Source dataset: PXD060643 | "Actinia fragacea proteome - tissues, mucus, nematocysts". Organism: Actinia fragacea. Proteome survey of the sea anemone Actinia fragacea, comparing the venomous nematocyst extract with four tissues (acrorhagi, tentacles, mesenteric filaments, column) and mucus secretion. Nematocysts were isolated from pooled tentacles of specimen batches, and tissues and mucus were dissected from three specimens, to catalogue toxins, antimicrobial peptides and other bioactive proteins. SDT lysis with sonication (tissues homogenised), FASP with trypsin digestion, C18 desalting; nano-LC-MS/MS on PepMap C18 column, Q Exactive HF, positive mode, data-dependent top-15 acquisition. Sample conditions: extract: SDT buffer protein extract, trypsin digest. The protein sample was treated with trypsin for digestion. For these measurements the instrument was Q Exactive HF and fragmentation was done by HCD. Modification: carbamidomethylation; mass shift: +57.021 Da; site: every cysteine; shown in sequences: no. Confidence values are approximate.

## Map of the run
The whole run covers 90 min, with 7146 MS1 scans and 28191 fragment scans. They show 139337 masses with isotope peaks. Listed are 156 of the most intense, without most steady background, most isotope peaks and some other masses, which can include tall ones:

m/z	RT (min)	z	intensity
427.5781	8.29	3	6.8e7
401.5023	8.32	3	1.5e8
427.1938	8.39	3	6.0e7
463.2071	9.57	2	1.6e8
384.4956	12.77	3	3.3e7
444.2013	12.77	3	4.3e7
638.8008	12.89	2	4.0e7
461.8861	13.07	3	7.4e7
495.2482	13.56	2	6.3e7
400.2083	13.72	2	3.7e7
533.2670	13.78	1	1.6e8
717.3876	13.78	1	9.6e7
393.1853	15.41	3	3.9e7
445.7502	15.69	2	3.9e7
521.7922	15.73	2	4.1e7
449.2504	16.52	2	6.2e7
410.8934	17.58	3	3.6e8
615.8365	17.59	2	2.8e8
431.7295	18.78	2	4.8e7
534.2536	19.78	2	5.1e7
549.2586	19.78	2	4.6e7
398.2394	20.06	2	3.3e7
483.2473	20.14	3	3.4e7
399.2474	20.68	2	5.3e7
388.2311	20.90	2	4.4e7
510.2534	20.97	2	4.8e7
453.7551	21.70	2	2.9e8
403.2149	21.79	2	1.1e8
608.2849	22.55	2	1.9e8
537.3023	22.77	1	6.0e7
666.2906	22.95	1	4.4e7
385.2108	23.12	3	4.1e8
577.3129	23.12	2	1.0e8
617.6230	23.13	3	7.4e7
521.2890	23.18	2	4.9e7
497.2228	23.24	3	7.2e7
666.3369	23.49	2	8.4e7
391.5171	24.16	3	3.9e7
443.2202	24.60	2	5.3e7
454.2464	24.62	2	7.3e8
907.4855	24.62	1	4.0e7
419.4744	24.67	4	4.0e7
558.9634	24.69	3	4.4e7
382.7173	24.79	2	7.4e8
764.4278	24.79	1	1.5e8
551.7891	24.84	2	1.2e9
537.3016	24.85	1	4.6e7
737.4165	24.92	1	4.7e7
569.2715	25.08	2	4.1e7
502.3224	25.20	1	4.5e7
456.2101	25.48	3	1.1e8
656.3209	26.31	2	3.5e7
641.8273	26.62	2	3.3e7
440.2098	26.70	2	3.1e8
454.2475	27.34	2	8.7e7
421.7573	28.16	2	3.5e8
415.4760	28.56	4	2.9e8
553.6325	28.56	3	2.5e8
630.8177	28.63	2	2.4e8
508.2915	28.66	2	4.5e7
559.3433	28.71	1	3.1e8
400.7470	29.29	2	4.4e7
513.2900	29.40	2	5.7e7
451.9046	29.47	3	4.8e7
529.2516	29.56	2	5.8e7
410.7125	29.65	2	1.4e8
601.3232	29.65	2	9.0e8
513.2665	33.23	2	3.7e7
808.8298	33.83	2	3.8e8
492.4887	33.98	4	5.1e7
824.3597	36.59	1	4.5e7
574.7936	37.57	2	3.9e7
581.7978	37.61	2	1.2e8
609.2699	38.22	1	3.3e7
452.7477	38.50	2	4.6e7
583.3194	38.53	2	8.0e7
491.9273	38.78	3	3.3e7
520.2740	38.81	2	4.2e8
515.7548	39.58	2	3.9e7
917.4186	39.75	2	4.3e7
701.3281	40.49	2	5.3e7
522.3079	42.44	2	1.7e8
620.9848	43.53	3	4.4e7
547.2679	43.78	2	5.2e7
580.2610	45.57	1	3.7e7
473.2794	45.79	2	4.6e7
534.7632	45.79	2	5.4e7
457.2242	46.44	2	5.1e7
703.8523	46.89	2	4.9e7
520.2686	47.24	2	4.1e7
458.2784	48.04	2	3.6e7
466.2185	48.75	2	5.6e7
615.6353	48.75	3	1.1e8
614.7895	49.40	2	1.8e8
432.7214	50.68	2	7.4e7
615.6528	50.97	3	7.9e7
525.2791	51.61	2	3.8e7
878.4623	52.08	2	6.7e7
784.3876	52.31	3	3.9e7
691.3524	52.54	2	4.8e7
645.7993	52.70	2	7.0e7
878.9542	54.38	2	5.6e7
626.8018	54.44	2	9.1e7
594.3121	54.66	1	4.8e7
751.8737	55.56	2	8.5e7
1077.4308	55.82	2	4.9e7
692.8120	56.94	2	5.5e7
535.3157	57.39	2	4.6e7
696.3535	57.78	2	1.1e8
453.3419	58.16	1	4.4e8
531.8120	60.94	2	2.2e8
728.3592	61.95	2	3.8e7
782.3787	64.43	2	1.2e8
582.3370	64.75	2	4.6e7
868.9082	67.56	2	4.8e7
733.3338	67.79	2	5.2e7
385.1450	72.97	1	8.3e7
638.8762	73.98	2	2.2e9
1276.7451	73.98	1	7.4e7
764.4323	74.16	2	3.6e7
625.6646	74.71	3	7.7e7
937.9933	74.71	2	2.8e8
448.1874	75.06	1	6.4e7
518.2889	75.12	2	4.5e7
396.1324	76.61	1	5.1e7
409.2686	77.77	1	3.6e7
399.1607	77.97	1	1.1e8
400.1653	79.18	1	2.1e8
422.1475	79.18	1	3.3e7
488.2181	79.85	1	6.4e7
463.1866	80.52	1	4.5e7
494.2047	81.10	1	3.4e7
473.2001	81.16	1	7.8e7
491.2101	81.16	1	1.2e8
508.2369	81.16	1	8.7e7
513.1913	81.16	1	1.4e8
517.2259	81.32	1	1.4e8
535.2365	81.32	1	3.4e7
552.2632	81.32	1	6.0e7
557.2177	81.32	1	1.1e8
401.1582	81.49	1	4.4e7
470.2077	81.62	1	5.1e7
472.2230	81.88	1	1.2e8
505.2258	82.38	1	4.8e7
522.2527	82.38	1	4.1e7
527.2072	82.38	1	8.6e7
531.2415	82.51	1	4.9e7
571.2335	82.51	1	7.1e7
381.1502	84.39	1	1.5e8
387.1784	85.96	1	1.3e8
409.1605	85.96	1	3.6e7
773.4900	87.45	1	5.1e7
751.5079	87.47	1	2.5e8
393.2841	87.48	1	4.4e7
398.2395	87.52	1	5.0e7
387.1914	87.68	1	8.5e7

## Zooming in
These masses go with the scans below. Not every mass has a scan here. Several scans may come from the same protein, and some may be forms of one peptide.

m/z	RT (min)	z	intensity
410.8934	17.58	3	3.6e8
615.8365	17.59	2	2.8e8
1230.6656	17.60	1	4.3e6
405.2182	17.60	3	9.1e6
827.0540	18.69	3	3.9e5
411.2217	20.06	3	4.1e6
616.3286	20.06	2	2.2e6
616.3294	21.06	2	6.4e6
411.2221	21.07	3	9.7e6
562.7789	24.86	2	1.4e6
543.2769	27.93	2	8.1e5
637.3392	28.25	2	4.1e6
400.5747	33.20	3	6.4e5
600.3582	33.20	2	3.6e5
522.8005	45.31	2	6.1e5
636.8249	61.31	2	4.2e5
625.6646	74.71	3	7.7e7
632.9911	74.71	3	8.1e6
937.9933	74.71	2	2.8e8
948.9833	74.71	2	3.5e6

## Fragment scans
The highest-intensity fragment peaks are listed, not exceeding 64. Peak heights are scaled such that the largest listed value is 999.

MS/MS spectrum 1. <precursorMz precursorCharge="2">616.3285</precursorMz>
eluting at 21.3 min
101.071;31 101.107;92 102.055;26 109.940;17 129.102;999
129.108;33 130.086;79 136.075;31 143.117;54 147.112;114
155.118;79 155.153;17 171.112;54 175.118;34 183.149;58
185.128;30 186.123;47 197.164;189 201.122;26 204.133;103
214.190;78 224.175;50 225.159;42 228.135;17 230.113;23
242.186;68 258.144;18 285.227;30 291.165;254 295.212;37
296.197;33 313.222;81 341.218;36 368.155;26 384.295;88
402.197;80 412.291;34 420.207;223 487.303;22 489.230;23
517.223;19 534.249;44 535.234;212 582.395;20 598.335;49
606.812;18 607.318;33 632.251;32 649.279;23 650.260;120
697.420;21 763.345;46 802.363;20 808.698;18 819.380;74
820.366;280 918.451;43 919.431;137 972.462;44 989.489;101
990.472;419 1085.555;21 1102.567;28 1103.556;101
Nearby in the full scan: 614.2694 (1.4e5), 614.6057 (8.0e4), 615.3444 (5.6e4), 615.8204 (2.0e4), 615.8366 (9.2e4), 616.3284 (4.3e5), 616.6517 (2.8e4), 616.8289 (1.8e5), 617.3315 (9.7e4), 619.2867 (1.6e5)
Potential peptides: {"KIAVGIDN(+0.98)ESGK": "99%"}
Source protein: DELTA-actitoxin-Afr1a (B9W5G6, Actinia fragacea)
Peak assignments:
mz,ion
101.107,a1
102.055,E immonium
129.102,y1-18
130.086,y1-17
143.117,int(AV-28)
147.112,y1
171.112,int(AV)
185.128,int(IA)
186.123,y2-18
204.133,y2
214.190,a2
224.175,b2-18
225.159,b2-17
228.135,int(AVG)
242.186,b2
285.227,a3
291.165,y3
295.212,b3-18
296.197,b3-17
313.222,b3
341.218,int(IAVG)
384.295,a4
402.197,y4-18
412.291,b4
420.207,y4
517.223,y5-18
535.234,y5
582.395,b6
607.318,parent-18(2+)
632.251,y6-18
650.260,y6
697.420,b7
763.345,y7
802.363,y8-18
820.366,y8
919.431,y9
972.462,y10-18
990.472,y10
1103.556,y11

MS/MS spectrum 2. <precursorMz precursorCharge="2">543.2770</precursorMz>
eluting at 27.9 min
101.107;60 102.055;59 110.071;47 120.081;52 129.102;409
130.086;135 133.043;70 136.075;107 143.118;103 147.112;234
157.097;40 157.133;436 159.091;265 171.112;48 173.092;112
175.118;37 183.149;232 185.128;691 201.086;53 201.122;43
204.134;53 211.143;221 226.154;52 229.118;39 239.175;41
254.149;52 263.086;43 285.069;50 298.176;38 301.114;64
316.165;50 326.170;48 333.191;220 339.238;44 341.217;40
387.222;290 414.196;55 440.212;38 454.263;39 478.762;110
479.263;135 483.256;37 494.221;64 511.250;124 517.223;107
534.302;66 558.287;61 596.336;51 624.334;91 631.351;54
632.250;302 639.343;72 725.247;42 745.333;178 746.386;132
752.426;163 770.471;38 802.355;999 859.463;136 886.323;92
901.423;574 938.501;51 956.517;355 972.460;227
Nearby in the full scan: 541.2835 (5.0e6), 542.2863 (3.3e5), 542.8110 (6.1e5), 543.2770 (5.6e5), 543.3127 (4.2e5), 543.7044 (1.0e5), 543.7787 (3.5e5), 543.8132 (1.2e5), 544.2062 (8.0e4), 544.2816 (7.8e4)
Potential peptides: {"IAVGIDN(-17.03)ESGK": "70%"}
Source protein: DELTA-actitoxin-Afr1a (B9W5G6, Actinia fragacea), if the peptide is right
Peak assignments:
mz,ion
101.107,K immonium
102.055,E immonium
129.102,y1-18
130.086,y1-17
143.118,int(AV-28)
147.112,y1
157.097,int(VG)
157.133,a2
171.112,int(AV)
185.128,b2
201.122,int(ID-28)
204.134,y2
229.118,int(ID)
341.217,b4
517.223,y5
632.250,y6
745.333,y7
802.355,y8
901.423,y9
972.460,y10

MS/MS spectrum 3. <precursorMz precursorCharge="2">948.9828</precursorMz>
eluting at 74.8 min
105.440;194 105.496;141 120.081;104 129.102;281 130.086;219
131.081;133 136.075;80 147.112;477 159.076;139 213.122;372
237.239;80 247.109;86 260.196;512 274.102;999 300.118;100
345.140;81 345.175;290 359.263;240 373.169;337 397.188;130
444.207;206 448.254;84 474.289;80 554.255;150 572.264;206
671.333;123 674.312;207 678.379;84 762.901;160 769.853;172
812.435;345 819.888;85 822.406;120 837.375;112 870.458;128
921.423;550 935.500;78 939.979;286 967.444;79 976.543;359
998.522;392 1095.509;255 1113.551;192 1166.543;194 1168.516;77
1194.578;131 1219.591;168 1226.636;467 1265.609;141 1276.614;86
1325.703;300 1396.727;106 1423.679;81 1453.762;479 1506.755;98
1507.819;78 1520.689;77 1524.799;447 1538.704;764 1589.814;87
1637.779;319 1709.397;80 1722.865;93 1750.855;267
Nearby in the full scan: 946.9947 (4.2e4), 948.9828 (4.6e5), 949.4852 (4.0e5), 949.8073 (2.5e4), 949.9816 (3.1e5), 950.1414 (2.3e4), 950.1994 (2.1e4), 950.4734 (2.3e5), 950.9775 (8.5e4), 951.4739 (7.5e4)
Potential peptides: {"SADVAGAVIDGAGLGFDVLK with a sodium ion in place of a proton (+21.982 Da) (unlocalised)": "90%"}
Source protein: DELTA-actitoxin-Afr1a (B9W5G6, Actinia fragacea)
Peak assignments:
mz,ion
120.081,F immonium
129.102,y1-18
130.086,y1-17
131.081,a2
147.112,y1
159.076,b2
260.196,y2
274.102,b3
345.175,a4
359.263,y3
373.169,b4
444.207,b5
474.289,y4
554.255,b7-18
572.264,b7
671.333,b8
678.379,y6
762.901,y16(2+)
812.435,y17(2+)
921.423,b10
939.979,parent-18(2+)
976.543,y10
1113.551,y11
1219.591,b14
1226.636,y12
1276.614,b15
1325.703,y13
1396.727,y14
1423.679,b16
1453.762,y15
1520.689,b17-18
1524.799,y16
1538.704,b17
1637.779,b18
1722.865,a19
1750.855,b19

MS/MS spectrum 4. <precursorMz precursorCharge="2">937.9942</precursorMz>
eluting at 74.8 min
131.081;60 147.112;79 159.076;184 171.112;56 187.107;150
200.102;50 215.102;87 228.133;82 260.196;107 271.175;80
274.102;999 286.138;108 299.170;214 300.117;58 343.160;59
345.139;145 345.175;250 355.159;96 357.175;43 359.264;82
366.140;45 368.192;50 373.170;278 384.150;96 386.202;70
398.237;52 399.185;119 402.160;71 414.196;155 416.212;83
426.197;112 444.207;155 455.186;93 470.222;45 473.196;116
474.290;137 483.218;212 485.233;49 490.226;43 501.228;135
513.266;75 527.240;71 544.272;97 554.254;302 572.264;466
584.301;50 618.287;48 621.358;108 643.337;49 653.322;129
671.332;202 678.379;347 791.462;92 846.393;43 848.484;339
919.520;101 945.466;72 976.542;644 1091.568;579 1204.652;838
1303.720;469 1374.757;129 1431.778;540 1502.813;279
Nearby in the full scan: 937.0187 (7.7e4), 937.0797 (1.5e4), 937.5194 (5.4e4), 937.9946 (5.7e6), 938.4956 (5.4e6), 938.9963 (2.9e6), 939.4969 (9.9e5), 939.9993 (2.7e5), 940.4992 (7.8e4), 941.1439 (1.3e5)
Compared with scan 3, the neutral mass is about 21.98 Da lighter. Shared peaks include that scan's b7, b8, y1, y2, y3, y4, y6 and y10. Moved by the same mass: that scan's y11 to 1091.568, y12 to 1204.652, y13 to 1303.720, y14 to 1374.757, y15 to 1431.778.
Potential peptides: {"SADVAGAVIDGAGLGFDVLK": "99%"}
Source protein: DELTA-actitoxin-Afr1a (B9W5G6, Actinia fragacea)
Peak assignments:
mz,ion
131.081,a2
147.112,y1
159.076,b2
171.112,int(VA)
187.107,int(DV-28)
200.102,int(AGA)
215.102,int(DV)
228.133,int(VAG)
260.196,y2
274.102,b3
286.138,int(ADV)
299.170,int(VAGA)
343.160,int(DVAG)
345.175,a4
355.159,b4-18
357.175,int(ADVA)
359.264,y3
373.170,b4
416.212,a5
426.197,b5-18
444.207,b5
474.290,y4
483.218,b6-18
501.228,b6
544.272,a7
554.254,b7-18
572.264,b7
621.358,y5
643.337,a8
653.322,b8-18
671.332,b8
678.379,y6
791.462,y7
848.484,y8
919.520,y9
976.542,y10
1091.568,y11
1204.652,y12
1303.720,y13
1374.757,y14
1431.778,y15
1502.813,y16

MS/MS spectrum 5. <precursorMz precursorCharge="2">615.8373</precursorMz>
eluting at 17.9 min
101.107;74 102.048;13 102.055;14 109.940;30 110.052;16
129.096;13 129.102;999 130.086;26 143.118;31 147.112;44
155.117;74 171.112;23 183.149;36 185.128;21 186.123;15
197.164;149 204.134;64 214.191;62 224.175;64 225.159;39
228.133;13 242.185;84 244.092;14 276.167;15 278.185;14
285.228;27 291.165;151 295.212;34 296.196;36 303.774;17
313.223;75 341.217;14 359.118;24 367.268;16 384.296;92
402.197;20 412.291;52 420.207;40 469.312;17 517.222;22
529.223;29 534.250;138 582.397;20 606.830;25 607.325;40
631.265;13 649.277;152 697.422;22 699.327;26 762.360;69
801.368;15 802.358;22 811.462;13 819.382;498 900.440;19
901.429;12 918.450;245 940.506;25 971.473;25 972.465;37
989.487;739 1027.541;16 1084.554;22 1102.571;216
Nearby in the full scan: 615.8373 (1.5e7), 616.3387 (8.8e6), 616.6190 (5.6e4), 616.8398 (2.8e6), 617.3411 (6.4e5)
Against scan 1, this peptide measures about 0.98 Da lighter. Shared peaks include scan 1's b3, b4, b6, b7, y1, y2, y3 and y4. Moved by the same mass: that scan's y5 to 534.250, y6 to 649.277, y7 to 762.360, y8 to 819.382, y9 to 918.450.
Potential peptides: {"KIAVGIDNESGK": "99%"}
Source protein: DELTA-actitoxin-Afr1a (B9W5G6, Actinia fragacea)
Peak assignments:
mz,ion
101.107,a1
102.055,E immonium
129.102,y1-18
130.086,y1-17
143.118,int(AV-28)
147.112,y1
171.112,int(AV)
185.128,int(IA)
186.123,y2-18
204.134,y2
214.191,a2
224.175,b2-18
225.159,b2-17
228.133,int(AVG)
242.185,b2
244.092,int(NE)
285.228,a3
291.165,y3
295.212,b3-18
296.196,b3-17
313.223,b3
341.217,int(IAVG)
359.118,int(DNE)
384.296,a4
402.197,y4-18
412.291,b4
420.207,y4
469.312,b5
517.222,y5-17
534.250,y5
582.397,b6
606.830,parent-18(2+)
607.325,parent-17(2+)
631.265,y6-18
649.277,y6
697.422,b7
762.360,y7
801.368,y8-18
802.358,y8-17
811.462,b8
819.382,y8
900.440,y9-18
901.429,y9-17
918.450,y9
940.506,b9
971.473,y10-18
972.465,y10-17
989.487,y10
1027.541,b10
1084.554,b11
1102.571,y11

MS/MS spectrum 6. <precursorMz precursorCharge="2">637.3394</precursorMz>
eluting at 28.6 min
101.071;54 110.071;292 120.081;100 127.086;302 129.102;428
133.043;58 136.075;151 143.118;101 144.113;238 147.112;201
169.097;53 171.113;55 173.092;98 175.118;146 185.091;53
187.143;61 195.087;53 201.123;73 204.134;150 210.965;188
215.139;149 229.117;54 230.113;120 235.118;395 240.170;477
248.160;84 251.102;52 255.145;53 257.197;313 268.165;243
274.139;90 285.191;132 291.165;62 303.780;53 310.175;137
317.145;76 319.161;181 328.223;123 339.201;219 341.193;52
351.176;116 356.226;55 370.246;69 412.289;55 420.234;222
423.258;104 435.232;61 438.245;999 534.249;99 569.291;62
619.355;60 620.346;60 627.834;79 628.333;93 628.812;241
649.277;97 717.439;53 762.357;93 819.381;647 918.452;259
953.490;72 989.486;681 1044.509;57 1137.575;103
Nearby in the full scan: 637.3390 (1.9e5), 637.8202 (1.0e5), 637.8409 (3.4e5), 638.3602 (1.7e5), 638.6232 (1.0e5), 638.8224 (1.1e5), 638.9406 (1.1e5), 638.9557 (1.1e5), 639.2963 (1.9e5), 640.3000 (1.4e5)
Against scan 5, the neutral mass is about 43.00 Da heavier. Shared peaks include that scan's y2, y3, y5, y6, y7, y8, y9 and y10. Moved by the same mass: that scan's b2 to 285.191, b3 to 356.226.
Potential peptides: {"(+43.01)-KIAVGIDNESGK": "75%"}
Source protein: DELTA-actitoxin-Afr1a (B9W5G6, Actinia fragacea), if the peptide is right
Peak assignments:
mz,ion
129.102,y1-18
144.113,a1
147.112,y1
204.134,y2
257.197,a2
268.165,b2-17
274.139,y3-17
285.191,b2
291.165,y3
339.201,b3-17
356.226,b3
534.249,y5
628.333,parent-18(2+)
649.277,y6
762.357,y7
819.381,y8
918.452,y9
989.486,y10

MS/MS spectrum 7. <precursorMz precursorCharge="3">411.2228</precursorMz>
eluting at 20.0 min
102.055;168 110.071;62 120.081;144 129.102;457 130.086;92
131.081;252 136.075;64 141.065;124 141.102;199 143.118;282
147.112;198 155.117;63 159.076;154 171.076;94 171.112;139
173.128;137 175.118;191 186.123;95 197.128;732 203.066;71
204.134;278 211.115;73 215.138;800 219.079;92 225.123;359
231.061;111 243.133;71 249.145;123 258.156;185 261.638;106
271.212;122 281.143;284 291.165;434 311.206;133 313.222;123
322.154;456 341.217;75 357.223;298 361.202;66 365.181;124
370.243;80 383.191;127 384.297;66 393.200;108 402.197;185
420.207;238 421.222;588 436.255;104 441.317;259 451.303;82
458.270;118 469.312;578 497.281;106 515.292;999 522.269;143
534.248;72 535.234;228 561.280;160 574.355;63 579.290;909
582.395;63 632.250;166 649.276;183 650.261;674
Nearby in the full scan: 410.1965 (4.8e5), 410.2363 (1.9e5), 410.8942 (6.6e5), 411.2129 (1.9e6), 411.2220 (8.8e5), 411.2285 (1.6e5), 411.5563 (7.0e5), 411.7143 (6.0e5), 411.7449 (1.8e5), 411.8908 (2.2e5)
The same neutral mass as scan 1, at another charge. The peaks in common include that scan's b3, b6, y1, y2, y3, y4, y5 and y6.
Potential peptides: {"KIAVGIDN(+0.98)ESGK": "98%"}
Source protein: DELTA-actitoxin-Afr1a (B9W5G6, Actinia fragacea)
Peak assignments:
mz,ion
102.055,E immonium
129.102,y1-18
130.086,y1-17
147.112,y1
186.123,y2-18
204.134,y2
291.165,y3
313.222,b3
341.217,int(IAVG)
402.197,y4-18
420.207,y4
441.317,a5
451.303,b5-18
469.312,b5
535.234,y5
582.395,b6
632.250,y6-18
650.261,y6

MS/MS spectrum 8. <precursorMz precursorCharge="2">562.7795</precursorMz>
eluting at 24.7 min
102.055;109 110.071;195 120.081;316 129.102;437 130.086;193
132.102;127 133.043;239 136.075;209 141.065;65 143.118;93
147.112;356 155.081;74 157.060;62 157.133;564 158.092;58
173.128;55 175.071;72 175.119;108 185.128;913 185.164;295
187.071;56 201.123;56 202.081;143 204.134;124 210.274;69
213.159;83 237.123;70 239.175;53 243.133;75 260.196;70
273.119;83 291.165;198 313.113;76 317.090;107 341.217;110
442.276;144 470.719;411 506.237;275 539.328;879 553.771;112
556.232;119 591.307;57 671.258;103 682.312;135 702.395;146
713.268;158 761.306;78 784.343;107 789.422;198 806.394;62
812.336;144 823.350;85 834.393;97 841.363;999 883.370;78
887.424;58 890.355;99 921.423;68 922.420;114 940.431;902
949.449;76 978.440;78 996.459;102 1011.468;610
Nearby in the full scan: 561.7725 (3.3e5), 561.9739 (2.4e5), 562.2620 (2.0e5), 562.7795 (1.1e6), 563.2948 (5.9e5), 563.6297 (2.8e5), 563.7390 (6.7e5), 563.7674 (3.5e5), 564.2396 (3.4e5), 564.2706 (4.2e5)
Against scan 5, this peptide measures about 106.12 Da lighter. Shared peaks include scan 5's y1, y2 and y3. Shifted by that mass: that scan's b7 to 591.307 (b6 here), b9 to 834.393 (b8 here), b10 to 921.423 (b9 here), b11 to 978.440 (b10 here).
Potential peptides: {"IAVGIDNESGK with a sodium ion in place of a proton (+21.982 Da) (unlocalised)": "90%"}
Source protein: DELTA-actitoxin-Afr1a (B9W5G6, Actinia fragacea)
Peak assignments:
mz,ion
102.055,E immonium
129.102,y1-18
130.086,y1-17
147.112,y1
157.133,a2
185.128,b2
204.134,y2
291.165,y3
341.217,b4
470.719,y9(2+)
506.237,y10(2+)
553.771,parent-18(2+)
591.307,b6
671.258,y6
784.343,y7
806.394,a8
823.350,y8-18
834.393,b8
841.363,y8
921.423,b9
922.420,y9-18
940.431,y9
978.440,b10
1011.468,y10

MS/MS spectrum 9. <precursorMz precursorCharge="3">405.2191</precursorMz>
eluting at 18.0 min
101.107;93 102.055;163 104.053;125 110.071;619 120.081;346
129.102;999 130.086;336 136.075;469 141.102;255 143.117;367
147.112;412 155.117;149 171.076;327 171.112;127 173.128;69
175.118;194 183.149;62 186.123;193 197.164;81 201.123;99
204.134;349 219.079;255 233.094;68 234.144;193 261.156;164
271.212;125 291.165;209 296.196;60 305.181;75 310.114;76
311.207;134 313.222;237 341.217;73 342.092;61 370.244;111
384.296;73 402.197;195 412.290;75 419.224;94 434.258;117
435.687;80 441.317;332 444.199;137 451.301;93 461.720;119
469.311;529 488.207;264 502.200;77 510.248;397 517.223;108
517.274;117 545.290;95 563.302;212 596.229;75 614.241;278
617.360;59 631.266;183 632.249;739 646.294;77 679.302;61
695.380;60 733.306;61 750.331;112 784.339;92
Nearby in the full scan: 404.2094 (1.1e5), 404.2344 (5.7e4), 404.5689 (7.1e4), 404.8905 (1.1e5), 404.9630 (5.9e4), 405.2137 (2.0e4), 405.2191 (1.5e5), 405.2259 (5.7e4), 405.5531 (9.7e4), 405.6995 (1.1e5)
Relative to scan 5, this peptide measures about 17.02 Da lighter. The peaks in common include scan 5's b3, b4, b5, y1, y2 and y3. Shifted by that mass: that scan's y5 to 517.223, y6 to 632.249.
Potential peptides: {"KIAVGIDN(-17.03)ESGK": "75%"}
Source protein: DELTA-actitoxin-Afr1a (B9W5G6, Actinia fragacea), if the peptide is right
Peak assignments:
mz,ion
101.107,a1
102.055,E immonium
129.102,y1-18
130.086,y1-17
147.112,y1
186.123,y2-18
204.134,y2
291.165,y3
296.196,b3-17
313.222,b3
341.217,int(IAVG)
342.092,int(DN(-17.03)E)
384.296,a4
402.197,y4-18
412.290,b4
441.317,a5
451.301,b5-18
469.311,b5
517.223,y5
614.241,y6-18
632.249,y6
784.339,y8-18

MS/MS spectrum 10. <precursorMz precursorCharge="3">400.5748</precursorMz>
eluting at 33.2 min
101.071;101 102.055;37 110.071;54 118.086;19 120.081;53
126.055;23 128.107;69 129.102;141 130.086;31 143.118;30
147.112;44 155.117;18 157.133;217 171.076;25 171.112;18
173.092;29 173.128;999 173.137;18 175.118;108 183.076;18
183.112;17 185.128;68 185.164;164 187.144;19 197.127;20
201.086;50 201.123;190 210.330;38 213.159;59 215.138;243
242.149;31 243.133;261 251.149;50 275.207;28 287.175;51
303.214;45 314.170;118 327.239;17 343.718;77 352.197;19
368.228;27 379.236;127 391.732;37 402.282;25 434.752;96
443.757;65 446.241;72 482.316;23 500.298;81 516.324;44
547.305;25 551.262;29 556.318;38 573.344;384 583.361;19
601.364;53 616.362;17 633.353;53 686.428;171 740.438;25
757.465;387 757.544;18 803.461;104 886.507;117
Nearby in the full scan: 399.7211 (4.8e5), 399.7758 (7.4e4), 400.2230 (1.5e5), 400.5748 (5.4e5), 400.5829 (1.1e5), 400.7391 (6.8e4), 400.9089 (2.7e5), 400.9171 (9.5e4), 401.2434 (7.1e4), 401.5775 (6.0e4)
Potential peptides: {"TVLEALGNVKR": "99%"}
Source protein: DELTA-actitoxin-Afr1a (B9W5G6, Actinia fragacea)
Peak assignments:
mz,ion
102.055,E immonium
143.118,int(LG-28)
157.133,int(AL-28)
171.112,int(LG)
173.092,int(EA-28)
173.128,a2
175.118,y1
183.076,int(EA-18)
183.112,b2-18
185.128,int(AL)
185.164,int(VL-28)
201.086,int(EA)
201.123,b2
213.159,int(VL)
215.138,int(LE-28)
242.149,int(ALG)
243.133,int(LE)
287.175,y5(2+)
303.214,y2
314.170,int(LEA)
343.718,y6(2+)
379.236,y7(2+)
402.282,y3
434.752,y8-18(2+)
443.757,y8(2+)
500.298,y9(2+)
516.324,y4
556.318,y5-17
573.344,y5
686.428,y6
740.438,y7-17
757.465,y7
886.507,y8

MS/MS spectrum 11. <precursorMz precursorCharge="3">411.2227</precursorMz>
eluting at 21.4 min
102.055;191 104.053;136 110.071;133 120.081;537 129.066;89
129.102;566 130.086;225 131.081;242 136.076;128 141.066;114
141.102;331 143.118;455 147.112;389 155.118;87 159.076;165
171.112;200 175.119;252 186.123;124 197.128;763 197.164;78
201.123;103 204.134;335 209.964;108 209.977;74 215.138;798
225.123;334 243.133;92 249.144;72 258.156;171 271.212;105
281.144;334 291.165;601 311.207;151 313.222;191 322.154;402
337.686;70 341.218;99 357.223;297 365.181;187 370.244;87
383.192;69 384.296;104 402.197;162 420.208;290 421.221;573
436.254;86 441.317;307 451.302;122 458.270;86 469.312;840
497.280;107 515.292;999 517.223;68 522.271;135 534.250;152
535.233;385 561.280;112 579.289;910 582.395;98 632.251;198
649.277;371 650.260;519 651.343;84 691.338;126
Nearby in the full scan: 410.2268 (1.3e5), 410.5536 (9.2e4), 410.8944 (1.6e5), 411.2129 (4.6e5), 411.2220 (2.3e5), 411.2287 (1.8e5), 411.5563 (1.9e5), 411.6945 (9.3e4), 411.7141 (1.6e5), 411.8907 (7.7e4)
The same precursor as scan 7. Shared peaks include scan 7's b5, b6, y1, y2, y3, y4, y5 and y6.
Potential peptides: {"KIAVGIDN(+0.98)ESGK": "95%"}
Source protein: DELTA-actitoxin-Afr1a (B9W5G6, Actinia fragacea)
Peak assignments:
mz,ion
102.055,E immonium
129.102,y1-18
130.086,y1-17
147.112,y1
186.123,y2-18
204.134,y2
291.165,y3
313.222,b3
341.218,int(IAVG)
402.197,y4-18
420.208,y4
441.317,a5
451.302,b5-18
469.312,b5
517.223,y5-18
535.233,y5
582.395,b6
632.251,y6-18
650.260,y6

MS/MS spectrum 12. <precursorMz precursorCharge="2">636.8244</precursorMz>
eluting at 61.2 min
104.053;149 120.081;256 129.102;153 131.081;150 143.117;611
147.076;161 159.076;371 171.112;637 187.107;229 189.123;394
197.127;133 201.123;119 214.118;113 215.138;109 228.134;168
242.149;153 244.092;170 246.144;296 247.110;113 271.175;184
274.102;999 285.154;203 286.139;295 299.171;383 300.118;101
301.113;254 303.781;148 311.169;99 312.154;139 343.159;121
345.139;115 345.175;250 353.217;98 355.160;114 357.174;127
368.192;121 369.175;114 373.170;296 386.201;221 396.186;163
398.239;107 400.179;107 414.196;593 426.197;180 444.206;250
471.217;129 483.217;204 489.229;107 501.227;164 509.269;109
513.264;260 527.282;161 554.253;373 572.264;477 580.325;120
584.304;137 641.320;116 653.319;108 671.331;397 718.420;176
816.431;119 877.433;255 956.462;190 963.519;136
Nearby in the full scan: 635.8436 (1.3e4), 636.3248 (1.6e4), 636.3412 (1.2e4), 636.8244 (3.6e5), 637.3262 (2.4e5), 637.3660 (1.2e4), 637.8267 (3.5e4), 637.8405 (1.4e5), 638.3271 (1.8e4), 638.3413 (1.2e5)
Compared with scan 4, this peptide measures about 602.34 Da lighter. The peaks in common include that scan's b2, b3, b4, b5, b6, b7 and b8. Moved by the same mass: scan 4's y7 to 189.123 (y2 here), y8 to 246.144 (y3 here), y11 to 489.229 (y6 here).
Potential peptides: {"SADVAGAVIDGAGLG": "99%"}
Source protein: DELTA-actitoxin-Afr1a (B9W5G6, Actinia fragacea)
Peak assignments:
mz,ion
131.081,a2
159.076,b2
171.112,y2-18
189.123,y2
228.134,y3-18
242.149,int(AGL)
244.092,int(DGA)
246.144,y3
274.102,b3
286.139,int(ADV)
299.171,y4-18
301.113,int(DGAG)
343.159,int(DVAG)
345.175,a4
355.160,b4-18
357.174,int(ADVA)
373.170,b4
426.197,b5-18
444.206,b5
471.217,y6-18
483.217,b6-18
489.229,y6
501.227,b6
554.253,b7-18
572.264,b7
584.304,y7-18
653.319,b8-18
671.331,b8
956.462,b11

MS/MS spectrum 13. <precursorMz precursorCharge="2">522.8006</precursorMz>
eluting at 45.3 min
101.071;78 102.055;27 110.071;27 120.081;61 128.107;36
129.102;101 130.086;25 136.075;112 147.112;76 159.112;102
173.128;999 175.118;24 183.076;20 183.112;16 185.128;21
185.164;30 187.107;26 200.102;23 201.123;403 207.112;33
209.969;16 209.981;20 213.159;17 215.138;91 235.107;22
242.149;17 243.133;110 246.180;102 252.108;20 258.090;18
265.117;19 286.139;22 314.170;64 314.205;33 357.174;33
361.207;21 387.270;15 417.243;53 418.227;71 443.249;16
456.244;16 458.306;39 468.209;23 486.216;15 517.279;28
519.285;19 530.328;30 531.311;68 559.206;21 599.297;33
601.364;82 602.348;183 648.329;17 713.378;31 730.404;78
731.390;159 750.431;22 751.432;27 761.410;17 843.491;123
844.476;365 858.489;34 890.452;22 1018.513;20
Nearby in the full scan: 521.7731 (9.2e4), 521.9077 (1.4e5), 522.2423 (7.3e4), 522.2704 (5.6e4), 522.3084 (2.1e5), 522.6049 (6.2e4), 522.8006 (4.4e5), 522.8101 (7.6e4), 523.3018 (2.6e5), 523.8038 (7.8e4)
Compared with scan 10, the neutral mass is about 155.12 Da lighter. Recurring here: that scan's b2. Shifted by that mass: that scan's y4 to 361.207 (y3 here), y5 to 418.227 (y4 here), y6 to 531.311 (y5 here), y7 to 602.348 (y6 here), y8 to 731.390 (y7 here).
Potential peptides: {"TVLEALGN(+0.98)VK": "99%"}
Source protein: DELTA-actitoxin-Afr1a (B9W5G6, Actinia fragacea)
Peak assignments:
mz,ion
102.055,E immonium
129.102,y1-18
130.086,y1-17
147.112,y1
173.128,a2
183.112,b2-18
185.128,int(AL)
185.164,int(VL-28)
201.123,b2
213.159,int(VL)
215.138,int(LE-28)
242.149,int(ALG)
243.133,int(LE)
246.180,y2
286.139,int(LGN(+0.98))
314.170,int(LEA)
314.205,b3
357.174,int(ALGN(+0.98))
361.207,y3
418.227,y4
443.249,b4
531.311,y5
602.348,y6
713.378,y7-18
731.390,y7
844.476,y8

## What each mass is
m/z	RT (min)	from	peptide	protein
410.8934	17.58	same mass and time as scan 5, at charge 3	KIAVGIDNESGK	DELTA-actitoxin-Afr1a (B9W5G6)
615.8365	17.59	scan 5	KIAVGIDNESGK	DELTA-actitoxin-Afr1a (B9W5G6)
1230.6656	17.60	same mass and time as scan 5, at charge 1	KIAVGIDNESGK	DELTA-actitoxin-Afr1a (B9W5G6)
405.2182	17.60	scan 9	KIAVGIDN(-17.03)ESGK (uncertain)	DELTA-actitoxin-Afr1a (B9W5G6), if the peptide is right
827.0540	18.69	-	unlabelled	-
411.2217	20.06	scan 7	KIAVGIDN(+0.98)ESGK	DELTA-actitoxin-Afr1a (B9W5G6)
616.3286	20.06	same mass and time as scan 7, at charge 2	KIAVGIDN(+0.98)ESGK	DELTA-actitoxin-Afr1a (B9W5G6)
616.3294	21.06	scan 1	KIAVGIDN(+0.98)ESGK	DELTA-actitoxin-Afr1a (B9W5G6)
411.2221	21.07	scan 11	KIAVGIDN(+0.98)ESGK	DELTA-actitoxin-Afr1a (B9W5G6)
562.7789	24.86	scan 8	IAVGIDNESGK with a sodium ion in place of a proton (+21.982 Da); the site is not settled	DELTA-actitoxin-Afr1a (B9W5G6)
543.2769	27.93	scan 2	IAVGIDN(-17.03)ESGK (uncertain)	DELTA-actitoxin-Afr1a (B9W5G6), if the peptide is right
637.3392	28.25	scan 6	(+43.01)-KIAVGIDNESGK (uncertain)	DELTA-actitoxin-Afr1a (B9W5G6), if the peptide is right
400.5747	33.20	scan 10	TVLEALGNVKR	DELTA-actitoxin-Afr1a (B9W5G6)
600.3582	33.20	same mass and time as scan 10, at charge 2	TVLEALGNVKR	DELTA-actitoxin-Afr1a (B9W5G6)
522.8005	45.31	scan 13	TVLEALGN(+0.98)VK	DELTA-actitoxin-Afr1a (B9W5G6)
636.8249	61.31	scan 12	SADVAGAVIDGAGLG	DELTA-actitoxin-Afr1a (B9W5G6)
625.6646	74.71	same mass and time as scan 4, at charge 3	SADVAGAVIDGAGLGFDVLK	DELTA-actitoxin-Afr1a (B9W5G6)
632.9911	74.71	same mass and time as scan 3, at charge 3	SADVAGAVIDGAGLGFDVLK and a sodium ion in place of a proton (+21.982 Da), position not fixed by the fragments	DELTA-actitoxin-Afr1a (B9W5G6)
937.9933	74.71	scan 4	SADVAGAVIDGAGLGFDVLK	DELTA-actitoxin-Afr1a (B9W5G6)
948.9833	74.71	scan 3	SADVAGAVIDGAGLGFDVLK with a sodium ion in place of a proton (+21.982 Da); the site is not settled	DELTA-actitoxin-Afr1a (B9W5G6)

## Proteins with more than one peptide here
- Scans 1, 3, 4, 5, 7, 8, 10, 11, 12 and 13: 6 peptides of DELTA-actitoxin-Afr1a (B9W5G6, Actinia fragacea). These scans cover residues 1-43 of its 179 residues. Scans 2, 6 and 9 may belong here too.